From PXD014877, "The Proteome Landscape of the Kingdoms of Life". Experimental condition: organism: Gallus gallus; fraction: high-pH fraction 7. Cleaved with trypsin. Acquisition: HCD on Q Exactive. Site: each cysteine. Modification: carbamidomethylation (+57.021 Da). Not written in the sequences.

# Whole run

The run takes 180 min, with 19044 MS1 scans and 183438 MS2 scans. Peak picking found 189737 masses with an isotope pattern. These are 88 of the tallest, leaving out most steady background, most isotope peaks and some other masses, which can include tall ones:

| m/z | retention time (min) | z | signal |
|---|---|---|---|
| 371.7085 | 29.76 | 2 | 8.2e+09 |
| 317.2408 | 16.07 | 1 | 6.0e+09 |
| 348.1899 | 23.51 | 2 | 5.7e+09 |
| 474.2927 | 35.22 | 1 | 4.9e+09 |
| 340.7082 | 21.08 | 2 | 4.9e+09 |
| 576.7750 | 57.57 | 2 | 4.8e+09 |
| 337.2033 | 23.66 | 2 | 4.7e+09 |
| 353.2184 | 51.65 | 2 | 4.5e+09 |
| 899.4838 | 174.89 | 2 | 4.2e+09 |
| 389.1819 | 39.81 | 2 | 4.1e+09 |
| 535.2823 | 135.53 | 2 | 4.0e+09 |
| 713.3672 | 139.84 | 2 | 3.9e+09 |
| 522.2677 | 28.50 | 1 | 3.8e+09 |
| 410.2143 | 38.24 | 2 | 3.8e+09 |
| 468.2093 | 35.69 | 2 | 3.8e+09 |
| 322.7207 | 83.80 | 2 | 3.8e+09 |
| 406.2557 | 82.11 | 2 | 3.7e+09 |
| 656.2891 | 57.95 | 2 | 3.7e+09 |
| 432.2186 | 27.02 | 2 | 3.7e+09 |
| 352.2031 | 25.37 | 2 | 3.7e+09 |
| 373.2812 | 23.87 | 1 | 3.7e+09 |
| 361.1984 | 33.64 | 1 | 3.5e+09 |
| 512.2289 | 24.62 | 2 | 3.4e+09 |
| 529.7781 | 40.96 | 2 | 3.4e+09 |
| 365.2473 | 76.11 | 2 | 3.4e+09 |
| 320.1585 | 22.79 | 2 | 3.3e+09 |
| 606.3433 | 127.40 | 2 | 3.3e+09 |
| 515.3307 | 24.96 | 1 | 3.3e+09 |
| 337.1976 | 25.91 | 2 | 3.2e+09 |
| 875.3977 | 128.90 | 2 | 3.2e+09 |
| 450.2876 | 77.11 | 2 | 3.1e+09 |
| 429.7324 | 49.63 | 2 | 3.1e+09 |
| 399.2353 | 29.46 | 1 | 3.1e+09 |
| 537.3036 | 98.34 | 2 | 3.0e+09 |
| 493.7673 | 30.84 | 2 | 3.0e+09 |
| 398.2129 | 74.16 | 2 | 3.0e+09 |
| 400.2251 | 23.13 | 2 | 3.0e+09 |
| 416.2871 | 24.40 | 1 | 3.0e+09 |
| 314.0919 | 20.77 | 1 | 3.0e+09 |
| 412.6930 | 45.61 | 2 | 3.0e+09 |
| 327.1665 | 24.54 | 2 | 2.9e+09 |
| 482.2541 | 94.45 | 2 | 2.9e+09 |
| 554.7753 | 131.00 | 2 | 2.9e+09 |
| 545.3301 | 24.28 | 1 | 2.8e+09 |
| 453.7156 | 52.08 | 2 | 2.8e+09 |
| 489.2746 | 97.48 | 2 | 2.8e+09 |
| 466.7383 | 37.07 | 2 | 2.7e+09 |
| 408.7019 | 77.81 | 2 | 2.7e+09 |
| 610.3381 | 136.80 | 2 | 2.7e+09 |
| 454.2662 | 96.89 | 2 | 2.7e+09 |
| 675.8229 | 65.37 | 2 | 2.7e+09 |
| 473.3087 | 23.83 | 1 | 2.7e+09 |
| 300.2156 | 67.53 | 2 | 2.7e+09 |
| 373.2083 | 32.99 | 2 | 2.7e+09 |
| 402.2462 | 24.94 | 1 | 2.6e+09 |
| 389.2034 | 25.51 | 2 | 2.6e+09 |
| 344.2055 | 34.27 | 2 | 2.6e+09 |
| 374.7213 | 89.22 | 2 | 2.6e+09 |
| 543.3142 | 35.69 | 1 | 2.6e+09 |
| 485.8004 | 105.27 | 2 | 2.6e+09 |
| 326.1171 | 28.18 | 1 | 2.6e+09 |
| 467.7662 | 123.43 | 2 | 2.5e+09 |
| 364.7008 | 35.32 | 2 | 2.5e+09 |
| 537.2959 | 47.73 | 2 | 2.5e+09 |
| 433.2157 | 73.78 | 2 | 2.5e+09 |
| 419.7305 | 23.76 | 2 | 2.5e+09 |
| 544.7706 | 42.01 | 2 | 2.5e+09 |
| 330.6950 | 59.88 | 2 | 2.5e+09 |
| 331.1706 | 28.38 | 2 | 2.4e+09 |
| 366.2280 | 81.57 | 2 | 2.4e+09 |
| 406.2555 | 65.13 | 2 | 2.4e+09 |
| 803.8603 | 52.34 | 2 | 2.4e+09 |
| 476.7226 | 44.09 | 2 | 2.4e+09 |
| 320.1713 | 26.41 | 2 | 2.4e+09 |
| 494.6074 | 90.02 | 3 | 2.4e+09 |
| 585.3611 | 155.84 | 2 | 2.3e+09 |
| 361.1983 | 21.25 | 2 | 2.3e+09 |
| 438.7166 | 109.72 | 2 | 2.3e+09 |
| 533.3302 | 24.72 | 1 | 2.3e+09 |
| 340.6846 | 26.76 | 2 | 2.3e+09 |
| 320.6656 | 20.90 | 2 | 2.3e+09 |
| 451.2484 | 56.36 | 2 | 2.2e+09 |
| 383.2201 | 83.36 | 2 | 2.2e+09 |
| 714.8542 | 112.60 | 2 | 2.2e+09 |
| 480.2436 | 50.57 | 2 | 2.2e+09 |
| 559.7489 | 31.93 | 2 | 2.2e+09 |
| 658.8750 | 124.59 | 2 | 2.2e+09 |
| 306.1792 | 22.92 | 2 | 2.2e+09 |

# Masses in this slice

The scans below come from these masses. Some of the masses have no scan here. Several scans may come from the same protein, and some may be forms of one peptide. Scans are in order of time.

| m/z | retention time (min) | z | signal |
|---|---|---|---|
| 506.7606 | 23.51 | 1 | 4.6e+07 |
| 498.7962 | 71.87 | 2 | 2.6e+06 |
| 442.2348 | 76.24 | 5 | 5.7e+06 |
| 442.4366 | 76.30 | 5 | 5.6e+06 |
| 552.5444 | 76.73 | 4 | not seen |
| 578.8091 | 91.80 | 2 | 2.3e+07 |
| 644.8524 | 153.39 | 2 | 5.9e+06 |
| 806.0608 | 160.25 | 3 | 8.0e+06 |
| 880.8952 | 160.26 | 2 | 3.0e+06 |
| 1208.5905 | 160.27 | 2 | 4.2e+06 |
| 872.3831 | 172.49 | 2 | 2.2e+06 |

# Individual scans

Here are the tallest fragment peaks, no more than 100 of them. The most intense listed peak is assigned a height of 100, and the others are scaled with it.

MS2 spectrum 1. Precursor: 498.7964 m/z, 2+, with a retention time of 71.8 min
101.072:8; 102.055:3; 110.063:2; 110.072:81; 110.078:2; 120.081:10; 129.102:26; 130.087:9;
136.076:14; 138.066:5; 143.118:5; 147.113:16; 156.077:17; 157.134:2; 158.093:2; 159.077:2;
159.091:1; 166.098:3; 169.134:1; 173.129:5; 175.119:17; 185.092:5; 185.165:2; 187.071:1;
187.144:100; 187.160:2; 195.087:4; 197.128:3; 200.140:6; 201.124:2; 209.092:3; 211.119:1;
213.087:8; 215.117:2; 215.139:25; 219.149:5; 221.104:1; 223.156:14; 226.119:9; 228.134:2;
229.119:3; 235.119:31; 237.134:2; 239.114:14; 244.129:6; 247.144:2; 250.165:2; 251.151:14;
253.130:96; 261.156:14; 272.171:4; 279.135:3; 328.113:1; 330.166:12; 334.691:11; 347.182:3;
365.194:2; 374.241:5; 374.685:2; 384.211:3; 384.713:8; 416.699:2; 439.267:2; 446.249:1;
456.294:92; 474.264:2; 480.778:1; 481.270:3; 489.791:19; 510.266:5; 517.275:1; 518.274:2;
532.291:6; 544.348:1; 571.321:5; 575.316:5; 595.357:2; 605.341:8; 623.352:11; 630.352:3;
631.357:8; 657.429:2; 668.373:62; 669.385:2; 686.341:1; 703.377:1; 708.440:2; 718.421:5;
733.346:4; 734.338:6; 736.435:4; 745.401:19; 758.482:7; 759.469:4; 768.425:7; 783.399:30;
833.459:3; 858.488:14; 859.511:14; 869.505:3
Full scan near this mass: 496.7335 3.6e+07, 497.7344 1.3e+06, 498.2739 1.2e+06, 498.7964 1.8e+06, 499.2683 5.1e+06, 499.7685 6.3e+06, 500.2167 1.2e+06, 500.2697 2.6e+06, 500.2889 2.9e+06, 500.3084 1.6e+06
Likeliest peptide: HTTLGLLNK
Match probability: 99%
Protein: Max-interacting protein 1 (mxi1, P50541, Danio rerio)
Fragment assignments:
147.113 y1+
261.156 y2+
374.241 y3+
544.348 y5+
657.429 y6+
758.482 y7+
239.114 b2+
510.266 b5+
623.352 b6+
736.435 b7+
129.102 y1-H2O+
130.087 y1-NH3+
244.129 y2-NH3+
221.104 b2-H2O+
605.341 b6-H2O+
718.421 b7-H2O+
833.459 b8-NH3+
211.119 a2+
595.357 a6+
708.440 a7+
489.791 parent-H2O++
110.072 immonium H

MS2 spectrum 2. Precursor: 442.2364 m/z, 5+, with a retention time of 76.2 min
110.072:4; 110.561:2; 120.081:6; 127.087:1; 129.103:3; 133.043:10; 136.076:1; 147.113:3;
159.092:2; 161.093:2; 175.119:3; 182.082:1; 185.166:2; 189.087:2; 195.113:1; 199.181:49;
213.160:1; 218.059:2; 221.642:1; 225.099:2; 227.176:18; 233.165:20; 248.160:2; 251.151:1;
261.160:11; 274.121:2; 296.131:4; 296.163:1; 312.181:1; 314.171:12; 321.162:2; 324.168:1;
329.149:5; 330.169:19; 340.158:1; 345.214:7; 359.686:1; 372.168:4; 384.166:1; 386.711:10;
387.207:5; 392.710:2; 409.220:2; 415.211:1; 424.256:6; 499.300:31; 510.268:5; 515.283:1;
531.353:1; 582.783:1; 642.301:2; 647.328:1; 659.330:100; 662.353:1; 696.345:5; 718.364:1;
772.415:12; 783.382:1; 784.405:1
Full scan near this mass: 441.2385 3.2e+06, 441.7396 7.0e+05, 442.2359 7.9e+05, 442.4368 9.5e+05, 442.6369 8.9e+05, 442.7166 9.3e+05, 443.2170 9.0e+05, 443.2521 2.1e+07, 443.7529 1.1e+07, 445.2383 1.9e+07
Likeliest peptide: IHHVGQHEPELLVAHAYTR
Match probability: 90%
Protein: heme oxygenase (biliverdin-producing) (HMOX2, A0A8V0YZF8)
Fragment assignments:
175.119 y1+
510.268 y4+
647.328 y5+
324.168 y5++
718.364 y6+
359.686 y6++
409.220 y7++
251.151 b2+
582.783 b10++
110.072 immonium H
136.076 immonium Y

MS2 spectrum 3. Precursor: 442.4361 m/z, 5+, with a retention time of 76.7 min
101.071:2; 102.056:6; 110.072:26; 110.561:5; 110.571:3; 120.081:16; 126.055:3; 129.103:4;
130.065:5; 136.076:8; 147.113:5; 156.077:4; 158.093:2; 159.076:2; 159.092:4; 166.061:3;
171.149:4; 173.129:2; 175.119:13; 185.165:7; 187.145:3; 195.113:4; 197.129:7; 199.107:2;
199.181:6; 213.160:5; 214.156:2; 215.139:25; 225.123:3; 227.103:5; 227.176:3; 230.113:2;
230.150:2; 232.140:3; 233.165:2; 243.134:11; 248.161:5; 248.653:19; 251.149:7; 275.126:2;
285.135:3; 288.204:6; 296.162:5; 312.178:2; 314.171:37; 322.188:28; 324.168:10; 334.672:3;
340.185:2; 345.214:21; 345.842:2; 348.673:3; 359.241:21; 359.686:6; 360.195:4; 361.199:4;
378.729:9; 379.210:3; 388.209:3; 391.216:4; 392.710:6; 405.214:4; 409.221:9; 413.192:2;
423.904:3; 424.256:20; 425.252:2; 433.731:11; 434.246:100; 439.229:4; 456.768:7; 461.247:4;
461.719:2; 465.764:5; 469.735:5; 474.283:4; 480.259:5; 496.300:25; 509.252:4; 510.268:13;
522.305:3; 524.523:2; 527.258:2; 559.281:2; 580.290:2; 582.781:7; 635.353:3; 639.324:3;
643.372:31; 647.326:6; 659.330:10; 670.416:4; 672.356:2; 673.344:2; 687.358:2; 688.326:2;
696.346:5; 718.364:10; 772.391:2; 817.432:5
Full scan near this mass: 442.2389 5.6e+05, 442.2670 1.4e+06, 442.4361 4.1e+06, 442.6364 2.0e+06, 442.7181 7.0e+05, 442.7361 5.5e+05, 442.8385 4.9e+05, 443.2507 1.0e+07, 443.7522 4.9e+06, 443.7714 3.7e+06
Likeliest peptide: IHHVGQHEPELLVAHAYTR picked at isotope +1
Match probability: 99%
Protein: heme oxygenase (biliverdin-producing) (HMOX2, A0A8V0YZF8)
Fragment assignments:
175.119 y1+
439.229 y3+
510.268 y4+
647.326 y5+
324.168 y5++
718.364 y6+
359.686 y6++
817.432 y7+
409.221 y7++
465.764 y8++
522.305 y9++
635.353 y11++
423.904 y11+++
251.149 b2+
388.209 b3+
672.356 b6+
405.214 b7++
469.735 b8++
345.842 b9+++
582.781 b10++
639.324 b11++
158.093 y1-NH3+
509.252 b9-H2O++
687.358 b12-NH3++
340.185 internal PEL
379.210 internal VAHA
101.071 immonium Q
102.056 immonium E
110.072 immonium H
136.076 immonium Y

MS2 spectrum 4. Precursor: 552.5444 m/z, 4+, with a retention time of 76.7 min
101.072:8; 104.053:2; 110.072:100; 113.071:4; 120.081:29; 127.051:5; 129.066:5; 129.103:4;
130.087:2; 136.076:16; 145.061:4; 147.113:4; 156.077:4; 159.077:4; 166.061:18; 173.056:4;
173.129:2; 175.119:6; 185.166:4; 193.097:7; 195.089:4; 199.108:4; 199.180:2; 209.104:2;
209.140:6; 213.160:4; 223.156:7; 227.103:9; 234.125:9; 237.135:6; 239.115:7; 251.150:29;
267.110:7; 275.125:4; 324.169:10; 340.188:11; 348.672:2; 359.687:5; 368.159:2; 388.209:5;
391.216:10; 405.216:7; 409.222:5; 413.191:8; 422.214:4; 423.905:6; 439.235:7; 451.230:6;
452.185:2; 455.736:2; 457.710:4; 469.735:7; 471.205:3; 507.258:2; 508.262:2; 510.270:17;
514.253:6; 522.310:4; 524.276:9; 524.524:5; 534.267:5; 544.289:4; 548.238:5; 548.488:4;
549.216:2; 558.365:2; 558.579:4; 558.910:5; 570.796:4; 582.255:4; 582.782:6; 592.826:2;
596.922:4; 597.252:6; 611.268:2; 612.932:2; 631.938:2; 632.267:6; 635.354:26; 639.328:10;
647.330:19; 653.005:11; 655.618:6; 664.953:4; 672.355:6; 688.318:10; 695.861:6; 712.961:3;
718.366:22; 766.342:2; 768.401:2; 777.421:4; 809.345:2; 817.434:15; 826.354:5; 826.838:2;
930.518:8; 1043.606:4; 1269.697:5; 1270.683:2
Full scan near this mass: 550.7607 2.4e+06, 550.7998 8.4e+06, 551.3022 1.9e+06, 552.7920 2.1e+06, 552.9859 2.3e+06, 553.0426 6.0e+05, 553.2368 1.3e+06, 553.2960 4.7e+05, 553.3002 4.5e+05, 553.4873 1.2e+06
The same neutral mass as scan 2, in a different charge state. Shared peaks include that scan's b10++, y1+, y4+, y5+, y5++, y6+, y6++ and y7++.
Likeliest peptide: IHHVGQHEPELLVAHAYTR
Match probability: 99%
Protein: heme oxygenase (biliverdin-producing) (HMOX2, A0A8V0YZF8)
Fragment assignments:
175.119 y1+
439.235 y3+
510.270 y4+
647.330 y5+
324.169 y5++
718.366 y6+
359.687 y6++
817.434 y7+
409.222 y7++
930.518 y8+
1043.606 y9+
522.310 y9++
1269.697 y11+
635.354 y11++
423.905 y11+++
768.401 y13++
653.005 y17+++
524.276 y18++++
251.150 b2+
388.209 b3+
672.355 b6+
405.216 b7++
469.735 b8++
582.782 b10++
639.328 b11++
695.861 b12++
223.156 a2+
185.166 internal LV-CO
199.108 internal EP-CO
209.104 internal AH
209.140 internal HV-CO
213.160 internal LV
227.103 internal EP
237.135 internal HV
239.115 internal HE-CO
267.110 internal HE
275.125 internal HH
340.188 internal PEL
422.214 internal HVGQ
101.072 immonium Q
110.072 immonium H
136.076 immonium Y
524.524 y18++++ M+1

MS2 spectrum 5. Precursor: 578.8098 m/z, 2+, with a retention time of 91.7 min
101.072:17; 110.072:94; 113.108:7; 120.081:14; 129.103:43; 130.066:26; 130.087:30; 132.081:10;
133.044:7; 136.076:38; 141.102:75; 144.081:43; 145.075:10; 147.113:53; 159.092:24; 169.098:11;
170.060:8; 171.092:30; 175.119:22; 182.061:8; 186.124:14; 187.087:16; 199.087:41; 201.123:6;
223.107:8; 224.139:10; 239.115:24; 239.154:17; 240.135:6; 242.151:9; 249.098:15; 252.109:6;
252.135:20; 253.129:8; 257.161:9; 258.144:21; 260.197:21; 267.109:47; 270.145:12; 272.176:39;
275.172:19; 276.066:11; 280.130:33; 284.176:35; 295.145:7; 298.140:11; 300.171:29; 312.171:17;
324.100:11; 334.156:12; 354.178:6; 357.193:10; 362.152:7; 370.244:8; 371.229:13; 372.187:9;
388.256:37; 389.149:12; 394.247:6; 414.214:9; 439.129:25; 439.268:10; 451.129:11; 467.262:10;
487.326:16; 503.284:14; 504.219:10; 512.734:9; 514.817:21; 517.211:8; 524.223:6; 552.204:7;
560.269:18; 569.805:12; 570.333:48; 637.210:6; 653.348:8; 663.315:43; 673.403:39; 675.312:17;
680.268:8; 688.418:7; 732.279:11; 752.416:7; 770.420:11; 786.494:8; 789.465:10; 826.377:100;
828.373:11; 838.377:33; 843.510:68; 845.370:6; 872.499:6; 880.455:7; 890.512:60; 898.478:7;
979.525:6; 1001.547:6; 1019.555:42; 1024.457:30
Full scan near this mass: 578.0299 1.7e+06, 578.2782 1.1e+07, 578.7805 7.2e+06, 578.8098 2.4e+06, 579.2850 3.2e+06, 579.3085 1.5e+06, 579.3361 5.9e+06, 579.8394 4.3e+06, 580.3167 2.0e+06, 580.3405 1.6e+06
Likeliest peptide: no reliable match

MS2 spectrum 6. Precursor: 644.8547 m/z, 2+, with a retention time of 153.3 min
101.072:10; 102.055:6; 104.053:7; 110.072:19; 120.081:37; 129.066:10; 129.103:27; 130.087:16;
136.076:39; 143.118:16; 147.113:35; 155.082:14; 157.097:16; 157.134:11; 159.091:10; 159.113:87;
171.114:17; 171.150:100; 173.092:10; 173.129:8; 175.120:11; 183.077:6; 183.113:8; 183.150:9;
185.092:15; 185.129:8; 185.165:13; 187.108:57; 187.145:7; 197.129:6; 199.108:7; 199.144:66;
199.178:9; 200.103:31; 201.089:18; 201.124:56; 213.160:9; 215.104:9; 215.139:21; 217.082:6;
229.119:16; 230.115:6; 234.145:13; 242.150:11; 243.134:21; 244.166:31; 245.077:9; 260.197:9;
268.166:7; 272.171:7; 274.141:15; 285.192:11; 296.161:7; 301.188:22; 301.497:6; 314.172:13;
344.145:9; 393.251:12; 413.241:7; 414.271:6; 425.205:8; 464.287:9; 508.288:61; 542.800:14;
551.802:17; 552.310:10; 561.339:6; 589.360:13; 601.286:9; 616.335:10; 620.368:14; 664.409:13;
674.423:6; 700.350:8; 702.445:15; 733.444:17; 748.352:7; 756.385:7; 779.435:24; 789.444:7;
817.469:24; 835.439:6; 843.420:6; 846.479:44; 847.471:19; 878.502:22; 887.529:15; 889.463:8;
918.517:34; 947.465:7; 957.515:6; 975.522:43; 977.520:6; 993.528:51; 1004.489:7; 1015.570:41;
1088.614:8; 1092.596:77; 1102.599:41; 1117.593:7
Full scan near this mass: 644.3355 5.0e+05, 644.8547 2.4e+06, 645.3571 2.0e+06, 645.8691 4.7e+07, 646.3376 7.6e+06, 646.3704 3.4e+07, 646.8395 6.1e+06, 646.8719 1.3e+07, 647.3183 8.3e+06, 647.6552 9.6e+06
Likeliest peptide: SVSPTDLSELLK
Match probability: 99%
Protein: heme oxygenase (biliverdin-producing) (HMOX2, A0A8V0YZF8)
Fragment assignments:
147.113 y1+
260.197 y2+
589.360 y5+
702.445 y6+
817.469 y7+
918.517 y8+
1015.570 y9+
508.288 y9++
1102.599 y10+
551.802 y10++
187.108 b2+
274.141 b3+
700.350 b7+
129.103 y1-H2O+
130.087 y1-NH3+
542.800 y10-H2O++
159.113 a2+
102.055 immonium E

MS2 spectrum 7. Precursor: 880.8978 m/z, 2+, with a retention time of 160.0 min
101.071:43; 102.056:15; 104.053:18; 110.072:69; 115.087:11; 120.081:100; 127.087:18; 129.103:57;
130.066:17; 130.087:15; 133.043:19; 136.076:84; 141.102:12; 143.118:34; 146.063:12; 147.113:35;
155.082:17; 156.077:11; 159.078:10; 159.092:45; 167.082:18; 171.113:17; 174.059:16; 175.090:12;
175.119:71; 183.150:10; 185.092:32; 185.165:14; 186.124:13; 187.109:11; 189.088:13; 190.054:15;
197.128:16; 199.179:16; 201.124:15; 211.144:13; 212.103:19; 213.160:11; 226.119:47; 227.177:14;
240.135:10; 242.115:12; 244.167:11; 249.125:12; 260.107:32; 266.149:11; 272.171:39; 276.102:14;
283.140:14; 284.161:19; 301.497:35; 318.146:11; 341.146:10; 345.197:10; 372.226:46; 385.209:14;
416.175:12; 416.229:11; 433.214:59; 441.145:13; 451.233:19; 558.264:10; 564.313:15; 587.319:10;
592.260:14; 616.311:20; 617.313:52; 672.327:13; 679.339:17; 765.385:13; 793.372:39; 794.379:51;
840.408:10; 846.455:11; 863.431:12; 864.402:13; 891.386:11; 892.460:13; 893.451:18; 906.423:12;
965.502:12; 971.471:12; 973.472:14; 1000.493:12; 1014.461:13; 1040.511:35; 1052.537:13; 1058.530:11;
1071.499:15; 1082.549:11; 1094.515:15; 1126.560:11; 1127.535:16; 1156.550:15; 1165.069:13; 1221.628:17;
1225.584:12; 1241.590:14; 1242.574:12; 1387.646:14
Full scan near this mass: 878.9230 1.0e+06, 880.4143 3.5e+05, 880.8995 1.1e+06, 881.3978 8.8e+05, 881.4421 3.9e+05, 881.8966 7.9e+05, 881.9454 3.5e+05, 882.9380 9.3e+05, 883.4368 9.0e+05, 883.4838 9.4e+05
Likeliest peptide: AMGNM[Oxidation]NSFVNDIFER
Match probability: 85%
Protein: Histone H2B type 1-N (H2BC15, Q32L48, Bos taurus)
Fragment assignments:
175.119 y1+
451.233 y3+
564.313 y4+
679.339 y5+
793.372 y6+
892.460 y7+
1126.560 y9+
1387.646 y11+
260.107 b3+
433.214 y3-H2O+
175.090 a2+
102.056 immonium E
104.053 immonium M
120.081 immonium F

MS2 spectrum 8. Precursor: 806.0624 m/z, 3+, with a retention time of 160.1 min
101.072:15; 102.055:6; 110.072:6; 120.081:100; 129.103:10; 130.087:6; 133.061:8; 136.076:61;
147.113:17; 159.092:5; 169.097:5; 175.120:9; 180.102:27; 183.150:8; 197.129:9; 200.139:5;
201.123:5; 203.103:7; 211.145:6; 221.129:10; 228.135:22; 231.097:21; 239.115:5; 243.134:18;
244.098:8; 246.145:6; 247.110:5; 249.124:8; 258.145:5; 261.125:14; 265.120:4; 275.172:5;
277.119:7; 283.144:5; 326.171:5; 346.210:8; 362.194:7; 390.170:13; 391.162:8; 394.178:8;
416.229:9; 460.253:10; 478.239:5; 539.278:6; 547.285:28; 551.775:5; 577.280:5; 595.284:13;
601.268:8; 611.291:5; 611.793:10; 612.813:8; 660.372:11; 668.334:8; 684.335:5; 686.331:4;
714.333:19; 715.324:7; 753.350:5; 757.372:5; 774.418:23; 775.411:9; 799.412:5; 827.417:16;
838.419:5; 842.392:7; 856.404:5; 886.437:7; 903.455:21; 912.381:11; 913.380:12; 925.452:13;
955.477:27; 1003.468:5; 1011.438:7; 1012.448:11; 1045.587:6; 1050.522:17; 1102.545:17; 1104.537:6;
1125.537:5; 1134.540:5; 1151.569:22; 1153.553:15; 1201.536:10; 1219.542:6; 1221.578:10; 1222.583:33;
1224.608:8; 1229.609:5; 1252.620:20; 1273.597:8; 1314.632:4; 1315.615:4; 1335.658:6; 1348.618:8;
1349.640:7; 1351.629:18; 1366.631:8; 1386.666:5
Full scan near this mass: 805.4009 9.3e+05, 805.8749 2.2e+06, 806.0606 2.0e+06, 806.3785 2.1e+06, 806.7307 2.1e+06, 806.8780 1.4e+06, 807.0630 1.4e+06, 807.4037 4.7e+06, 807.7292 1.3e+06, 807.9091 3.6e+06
Likeliest peptide: LPSTEEGIQFYTFENISNAQK
Match probability: 99%
Protein: heme oxygenase (biliverdin-producing) (HMOX2, A0A8V0YZF8)
Fragment assignments:
147.113 y1+
275.172 y2+
346.210 y3+
460.253 y4+
547.285 y5+
660.372 y6+
774.418 y7+
903.455 y8+
1050.522 y9+
1151.569 y10+
1314.632 y11+
211.145 b2+
714.333 b7+
827.417 b8+
955.477 b9+
1102.545 b10+
129.103 y1-H2O+
130.087 y1-NH3+
258.145 y2-NH3+
886.437 y8-NH3+
1134.540 y10-NH3+
1349.640 b12-NH3+
183.150 a2+
200.139 internal NI-CO
201.123 internal IS
203.103 internal TE-CO
221.129 internal TF-CO
228.135 internal NI
231.097 internal TE
247.110 internal YT-H2O
249.124 internal TF
265.120 internal YT
277.119 internal FE
391.162 internal FEN
101.072 immonium Q
102.055 immonium E
120.081 immonium F
136.076 immonium Y
Probably co-isolated: LM[Oxidation]EPIVCMSDMLR/2 at m/z 805.87, with y1+ 175.120, b2+ 261.125, b3+ 390.170, y7+ 912.381, y8+ 1011.438, y10+ 1221.578

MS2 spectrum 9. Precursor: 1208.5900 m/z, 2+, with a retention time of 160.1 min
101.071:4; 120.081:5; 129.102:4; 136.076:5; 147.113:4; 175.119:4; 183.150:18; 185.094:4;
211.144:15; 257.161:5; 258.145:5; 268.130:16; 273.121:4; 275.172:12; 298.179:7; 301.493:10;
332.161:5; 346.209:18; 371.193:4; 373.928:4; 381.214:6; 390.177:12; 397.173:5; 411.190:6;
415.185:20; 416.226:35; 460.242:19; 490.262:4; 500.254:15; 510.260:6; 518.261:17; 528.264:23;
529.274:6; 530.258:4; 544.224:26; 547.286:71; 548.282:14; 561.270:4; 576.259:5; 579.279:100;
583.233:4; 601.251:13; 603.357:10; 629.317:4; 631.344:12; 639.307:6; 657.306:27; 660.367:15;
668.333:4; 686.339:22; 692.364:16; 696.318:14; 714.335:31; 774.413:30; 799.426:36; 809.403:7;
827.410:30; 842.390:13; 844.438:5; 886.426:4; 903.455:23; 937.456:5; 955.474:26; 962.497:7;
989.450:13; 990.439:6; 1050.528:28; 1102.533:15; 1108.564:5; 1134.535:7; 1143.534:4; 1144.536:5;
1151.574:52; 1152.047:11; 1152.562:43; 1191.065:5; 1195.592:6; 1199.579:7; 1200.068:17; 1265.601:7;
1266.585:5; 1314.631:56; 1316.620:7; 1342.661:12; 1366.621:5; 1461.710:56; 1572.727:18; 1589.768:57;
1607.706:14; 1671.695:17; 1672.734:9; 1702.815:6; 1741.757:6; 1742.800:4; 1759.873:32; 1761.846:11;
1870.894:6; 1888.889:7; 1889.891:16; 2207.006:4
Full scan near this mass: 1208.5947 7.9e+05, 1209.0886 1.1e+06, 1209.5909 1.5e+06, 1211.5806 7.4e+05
The same neutral mass as scan 8, at another charge and at about the same time. The peaks in common include that scan's y4+, y5+, y6+, y7+, y8+, y9+, y10+ and y11+.
Likeliest peptide: LPSTEEGIQFYTFENISNAQK
Match probability: 99%
Protein: heme oxygenase (biliverdin-producing) (HMOX2, A0A8V0YZF8)
Fragment assignments:
147.113 y1+
275.172 y2+
346.209 y3+
460.242 y4+
547.286 y5+
660.367 y6+
774.413 y7+
903.455 y8+
1050.528 y9+
1151.574 y10+
1314.631 y11+
1461.710 y12+
1589.768 y13+
1702.815 y14+
1759.873 y15+
1888.889 y16+
1152.047 y20++
211.144 b2+
298.179 b3+
528.264 b5+
657.306 b6+
714.335 b7+
827.410 b8+
955.474 b9+
1102.533 b10+
1265.601 b11+
129.102 y1-H2O+
257.161 y2-H2O+
258.145 y2-NH3+
529.274 y5-H2O+
530.258 y5-NH3+
886.426 y8-NH3+
1134.535 y10-NH3+
1572.727 y13-NH3+
1870.894 y16-H2O+
1143.534 y20-NH3++
381.214 b4-H2O+
510.260 b5-H2O+
639.307 b6-H2O+
696.318 b7-H2O+
809.403 b8-H2O+
937.456 b9-H2O+
183.150 a2+
629.317 a6+
686.339 a7+
799.426 a8+
1199.579 parent-H2O++
1200.068 parent-NH3++
185.094 internal PS
273.121 internal SNA
415.185 internal PSTE
544.224 internal PSTEE
601.251 internal PSTEEG
101.071 immonium Q
120.081 immonium F
136.076 immonium Y

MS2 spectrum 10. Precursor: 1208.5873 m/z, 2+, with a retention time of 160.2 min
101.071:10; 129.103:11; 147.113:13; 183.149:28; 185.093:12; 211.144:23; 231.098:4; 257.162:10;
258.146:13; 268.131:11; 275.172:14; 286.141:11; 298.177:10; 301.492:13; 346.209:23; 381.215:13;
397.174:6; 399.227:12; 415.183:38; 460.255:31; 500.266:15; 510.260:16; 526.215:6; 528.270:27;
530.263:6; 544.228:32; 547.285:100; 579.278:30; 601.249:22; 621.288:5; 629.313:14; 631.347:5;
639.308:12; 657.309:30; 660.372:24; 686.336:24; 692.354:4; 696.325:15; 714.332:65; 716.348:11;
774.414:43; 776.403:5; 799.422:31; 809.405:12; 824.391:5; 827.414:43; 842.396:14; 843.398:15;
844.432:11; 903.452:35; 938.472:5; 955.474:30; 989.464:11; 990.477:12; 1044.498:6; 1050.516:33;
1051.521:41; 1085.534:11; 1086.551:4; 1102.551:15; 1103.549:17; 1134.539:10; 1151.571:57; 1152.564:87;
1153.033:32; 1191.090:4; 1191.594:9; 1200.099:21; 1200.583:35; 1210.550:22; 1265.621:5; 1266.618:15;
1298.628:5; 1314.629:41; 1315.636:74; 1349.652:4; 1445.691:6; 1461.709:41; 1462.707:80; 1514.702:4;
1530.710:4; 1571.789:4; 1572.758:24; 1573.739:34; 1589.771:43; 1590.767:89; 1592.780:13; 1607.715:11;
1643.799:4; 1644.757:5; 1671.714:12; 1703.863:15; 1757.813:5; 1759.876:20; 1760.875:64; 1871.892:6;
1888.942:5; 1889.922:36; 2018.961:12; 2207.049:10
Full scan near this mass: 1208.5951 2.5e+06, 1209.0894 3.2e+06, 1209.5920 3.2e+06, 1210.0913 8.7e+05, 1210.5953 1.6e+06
The same neutral mass as scan 8, in a different charge state and at about the same time. Shared peaks include that scan's y4+, y5+, y6+, y7+, y8+, y9+, y10+ and y11+.
Likeliest peptide: LPSTEEGIQFYTFENISNAQK
Match probability: 99%
Protein: heme oxygenase (biliverdin-producing) (HMOX2, A0A8V0YZF8)
Fragment assignments:
147.113 y1+
275.172 y2+
346.209 y3+
460.255 y4+
547.285 y5+
660.372 y6+
774.414 y7+
903.452 y8+
1050.516 y9+
1151.571 y10+
1314.629 y11+
1461.709 y12+
1589.771 y13+
1759.876 y15+
1888.942 y16+
211.144 b2+
298.177 b3+
399.227 b4+
528.270 b5+
657.309 b6+
714.332 b7+
827.414 b8+
955.474 b9+
1102.551 b10+
1265.621 b11+
129.103 y1-H2O+
257.162 y2-H2O+
258.146 y2-NH3+
530.263 y5-NH3+
1134.539 y10-NH3+
1572.758 y13-NH3+
1871.892 y16-NH3+
381.215 b4-H2O+
510.260 b5-H2O+
639.308 b6-H2O+
696.325 b7-H2O+
809.405 b8-H2O+
1085.534 b10-NH3+
1349.652 b12-NH3+
183.149 a2+
629.313 a6+
686.336 a7+
799.422 a8+
185.093 internal PS
231.098 internal TE
268.131 internal PST-H2O
286.141 internal PST
415.183 internal PSTE
544.228 internal PSTEE
601.249 internal PSTEEG
101.071 immonium Q
1051.521 y9+ M+1
1103.549 b10+ M+1

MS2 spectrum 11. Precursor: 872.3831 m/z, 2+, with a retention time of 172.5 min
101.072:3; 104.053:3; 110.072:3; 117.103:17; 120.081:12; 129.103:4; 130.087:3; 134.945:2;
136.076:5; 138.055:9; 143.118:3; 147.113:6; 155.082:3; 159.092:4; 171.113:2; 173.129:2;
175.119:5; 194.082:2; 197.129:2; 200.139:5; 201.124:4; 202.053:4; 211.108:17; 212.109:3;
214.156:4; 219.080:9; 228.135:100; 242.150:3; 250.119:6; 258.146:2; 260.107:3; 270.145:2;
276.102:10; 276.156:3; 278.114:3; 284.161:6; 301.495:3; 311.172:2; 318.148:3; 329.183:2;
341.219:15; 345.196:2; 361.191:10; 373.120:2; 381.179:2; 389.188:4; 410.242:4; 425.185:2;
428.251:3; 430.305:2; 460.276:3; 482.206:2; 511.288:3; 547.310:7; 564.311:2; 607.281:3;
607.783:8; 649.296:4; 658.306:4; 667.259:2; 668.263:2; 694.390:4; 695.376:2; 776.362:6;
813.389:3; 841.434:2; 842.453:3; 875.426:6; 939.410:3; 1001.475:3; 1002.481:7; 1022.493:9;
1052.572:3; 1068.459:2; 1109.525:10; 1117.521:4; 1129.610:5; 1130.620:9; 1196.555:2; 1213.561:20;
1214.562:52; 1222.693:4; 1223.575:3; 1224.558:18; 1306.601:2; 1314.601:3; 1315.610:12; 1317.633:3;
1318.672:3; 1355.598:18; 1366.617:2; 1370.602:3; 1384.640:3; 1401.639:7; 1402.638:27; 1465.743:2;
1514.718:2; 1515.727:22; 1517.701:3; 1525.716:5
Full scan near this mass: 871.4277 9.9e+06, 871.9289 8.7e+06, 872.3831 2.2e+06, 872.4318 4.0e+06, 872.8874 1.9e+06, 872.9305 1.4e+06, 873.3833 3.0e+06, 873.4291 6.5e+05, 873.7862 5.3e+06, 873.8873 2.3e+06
Likeliest peptide: AM[Oxidation]GNMNSFVN[Ammonia-loss]DIFER
Match probability: 35%
Protein: Histone H2B type 1-N (H2BC15, Q32L48, Bos taurus), if the peptide is right
Fragment assignments:
175.119 y1+
564.311 y4+
776.362 y6+
875.426 y7+
1022.493 y8+
1109.525 y9+
1223.575 y10+
219.080 b2+
276.102 b3+
155.082 b2-CH4SO+
373.120 b4-NH3+
104.053 immonium M
120.081 immonium F

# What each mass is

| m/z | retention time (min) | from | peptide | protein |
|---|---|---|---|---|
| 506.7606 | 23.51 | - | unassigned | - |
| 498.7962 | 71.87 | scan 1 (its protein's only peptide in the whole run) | HTTLGLLNK | mxi1 (rests on one peptide) |
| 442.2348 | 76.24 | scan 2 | IHHVGQHEPELLVAHAYTR | HMOX2 |
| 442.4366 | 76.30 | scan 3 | IHHVGQHEPELLVAHAYTR picked at isotope +1 | HMOX2 |
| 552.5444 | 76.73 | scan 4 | IHHVGQHEPELLVAHAYTR | HMOX2 |
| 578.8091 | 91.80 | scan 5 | unassigned | - |
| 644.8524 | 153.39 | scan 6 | SVSPTDLSELLK | HMOX2 |
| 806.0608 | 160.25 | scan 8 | LPSTEEGIQFYTFENISNAQK | HMOX2 |
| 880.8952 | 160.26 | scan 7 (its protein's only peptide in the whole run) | AMGNM[Oxidation]NSFVNDIFER | H2BC15 (rests on one peptide) |
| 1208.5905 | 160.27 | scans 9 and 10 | LPSTEEGIQFYTFENISNAQK | HMOX2 |
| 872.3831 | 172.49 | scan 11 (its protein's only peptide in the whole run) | AM[Oxidation]GNMNSFVN[Ammonia-loss]DIFER (only a guess) | H2BC15, if the peptide is right (rests on one peptide) |

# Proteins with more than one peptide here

- Scans 2, 3, 4, 6, 8, 9 and 10: 3 peptides of heme oxygenase (biliverdin-producing) (HMOX2, A0A8V0YZF8). These scans cover residues 26-37, 137-155 and 176-196 of its 339 residues.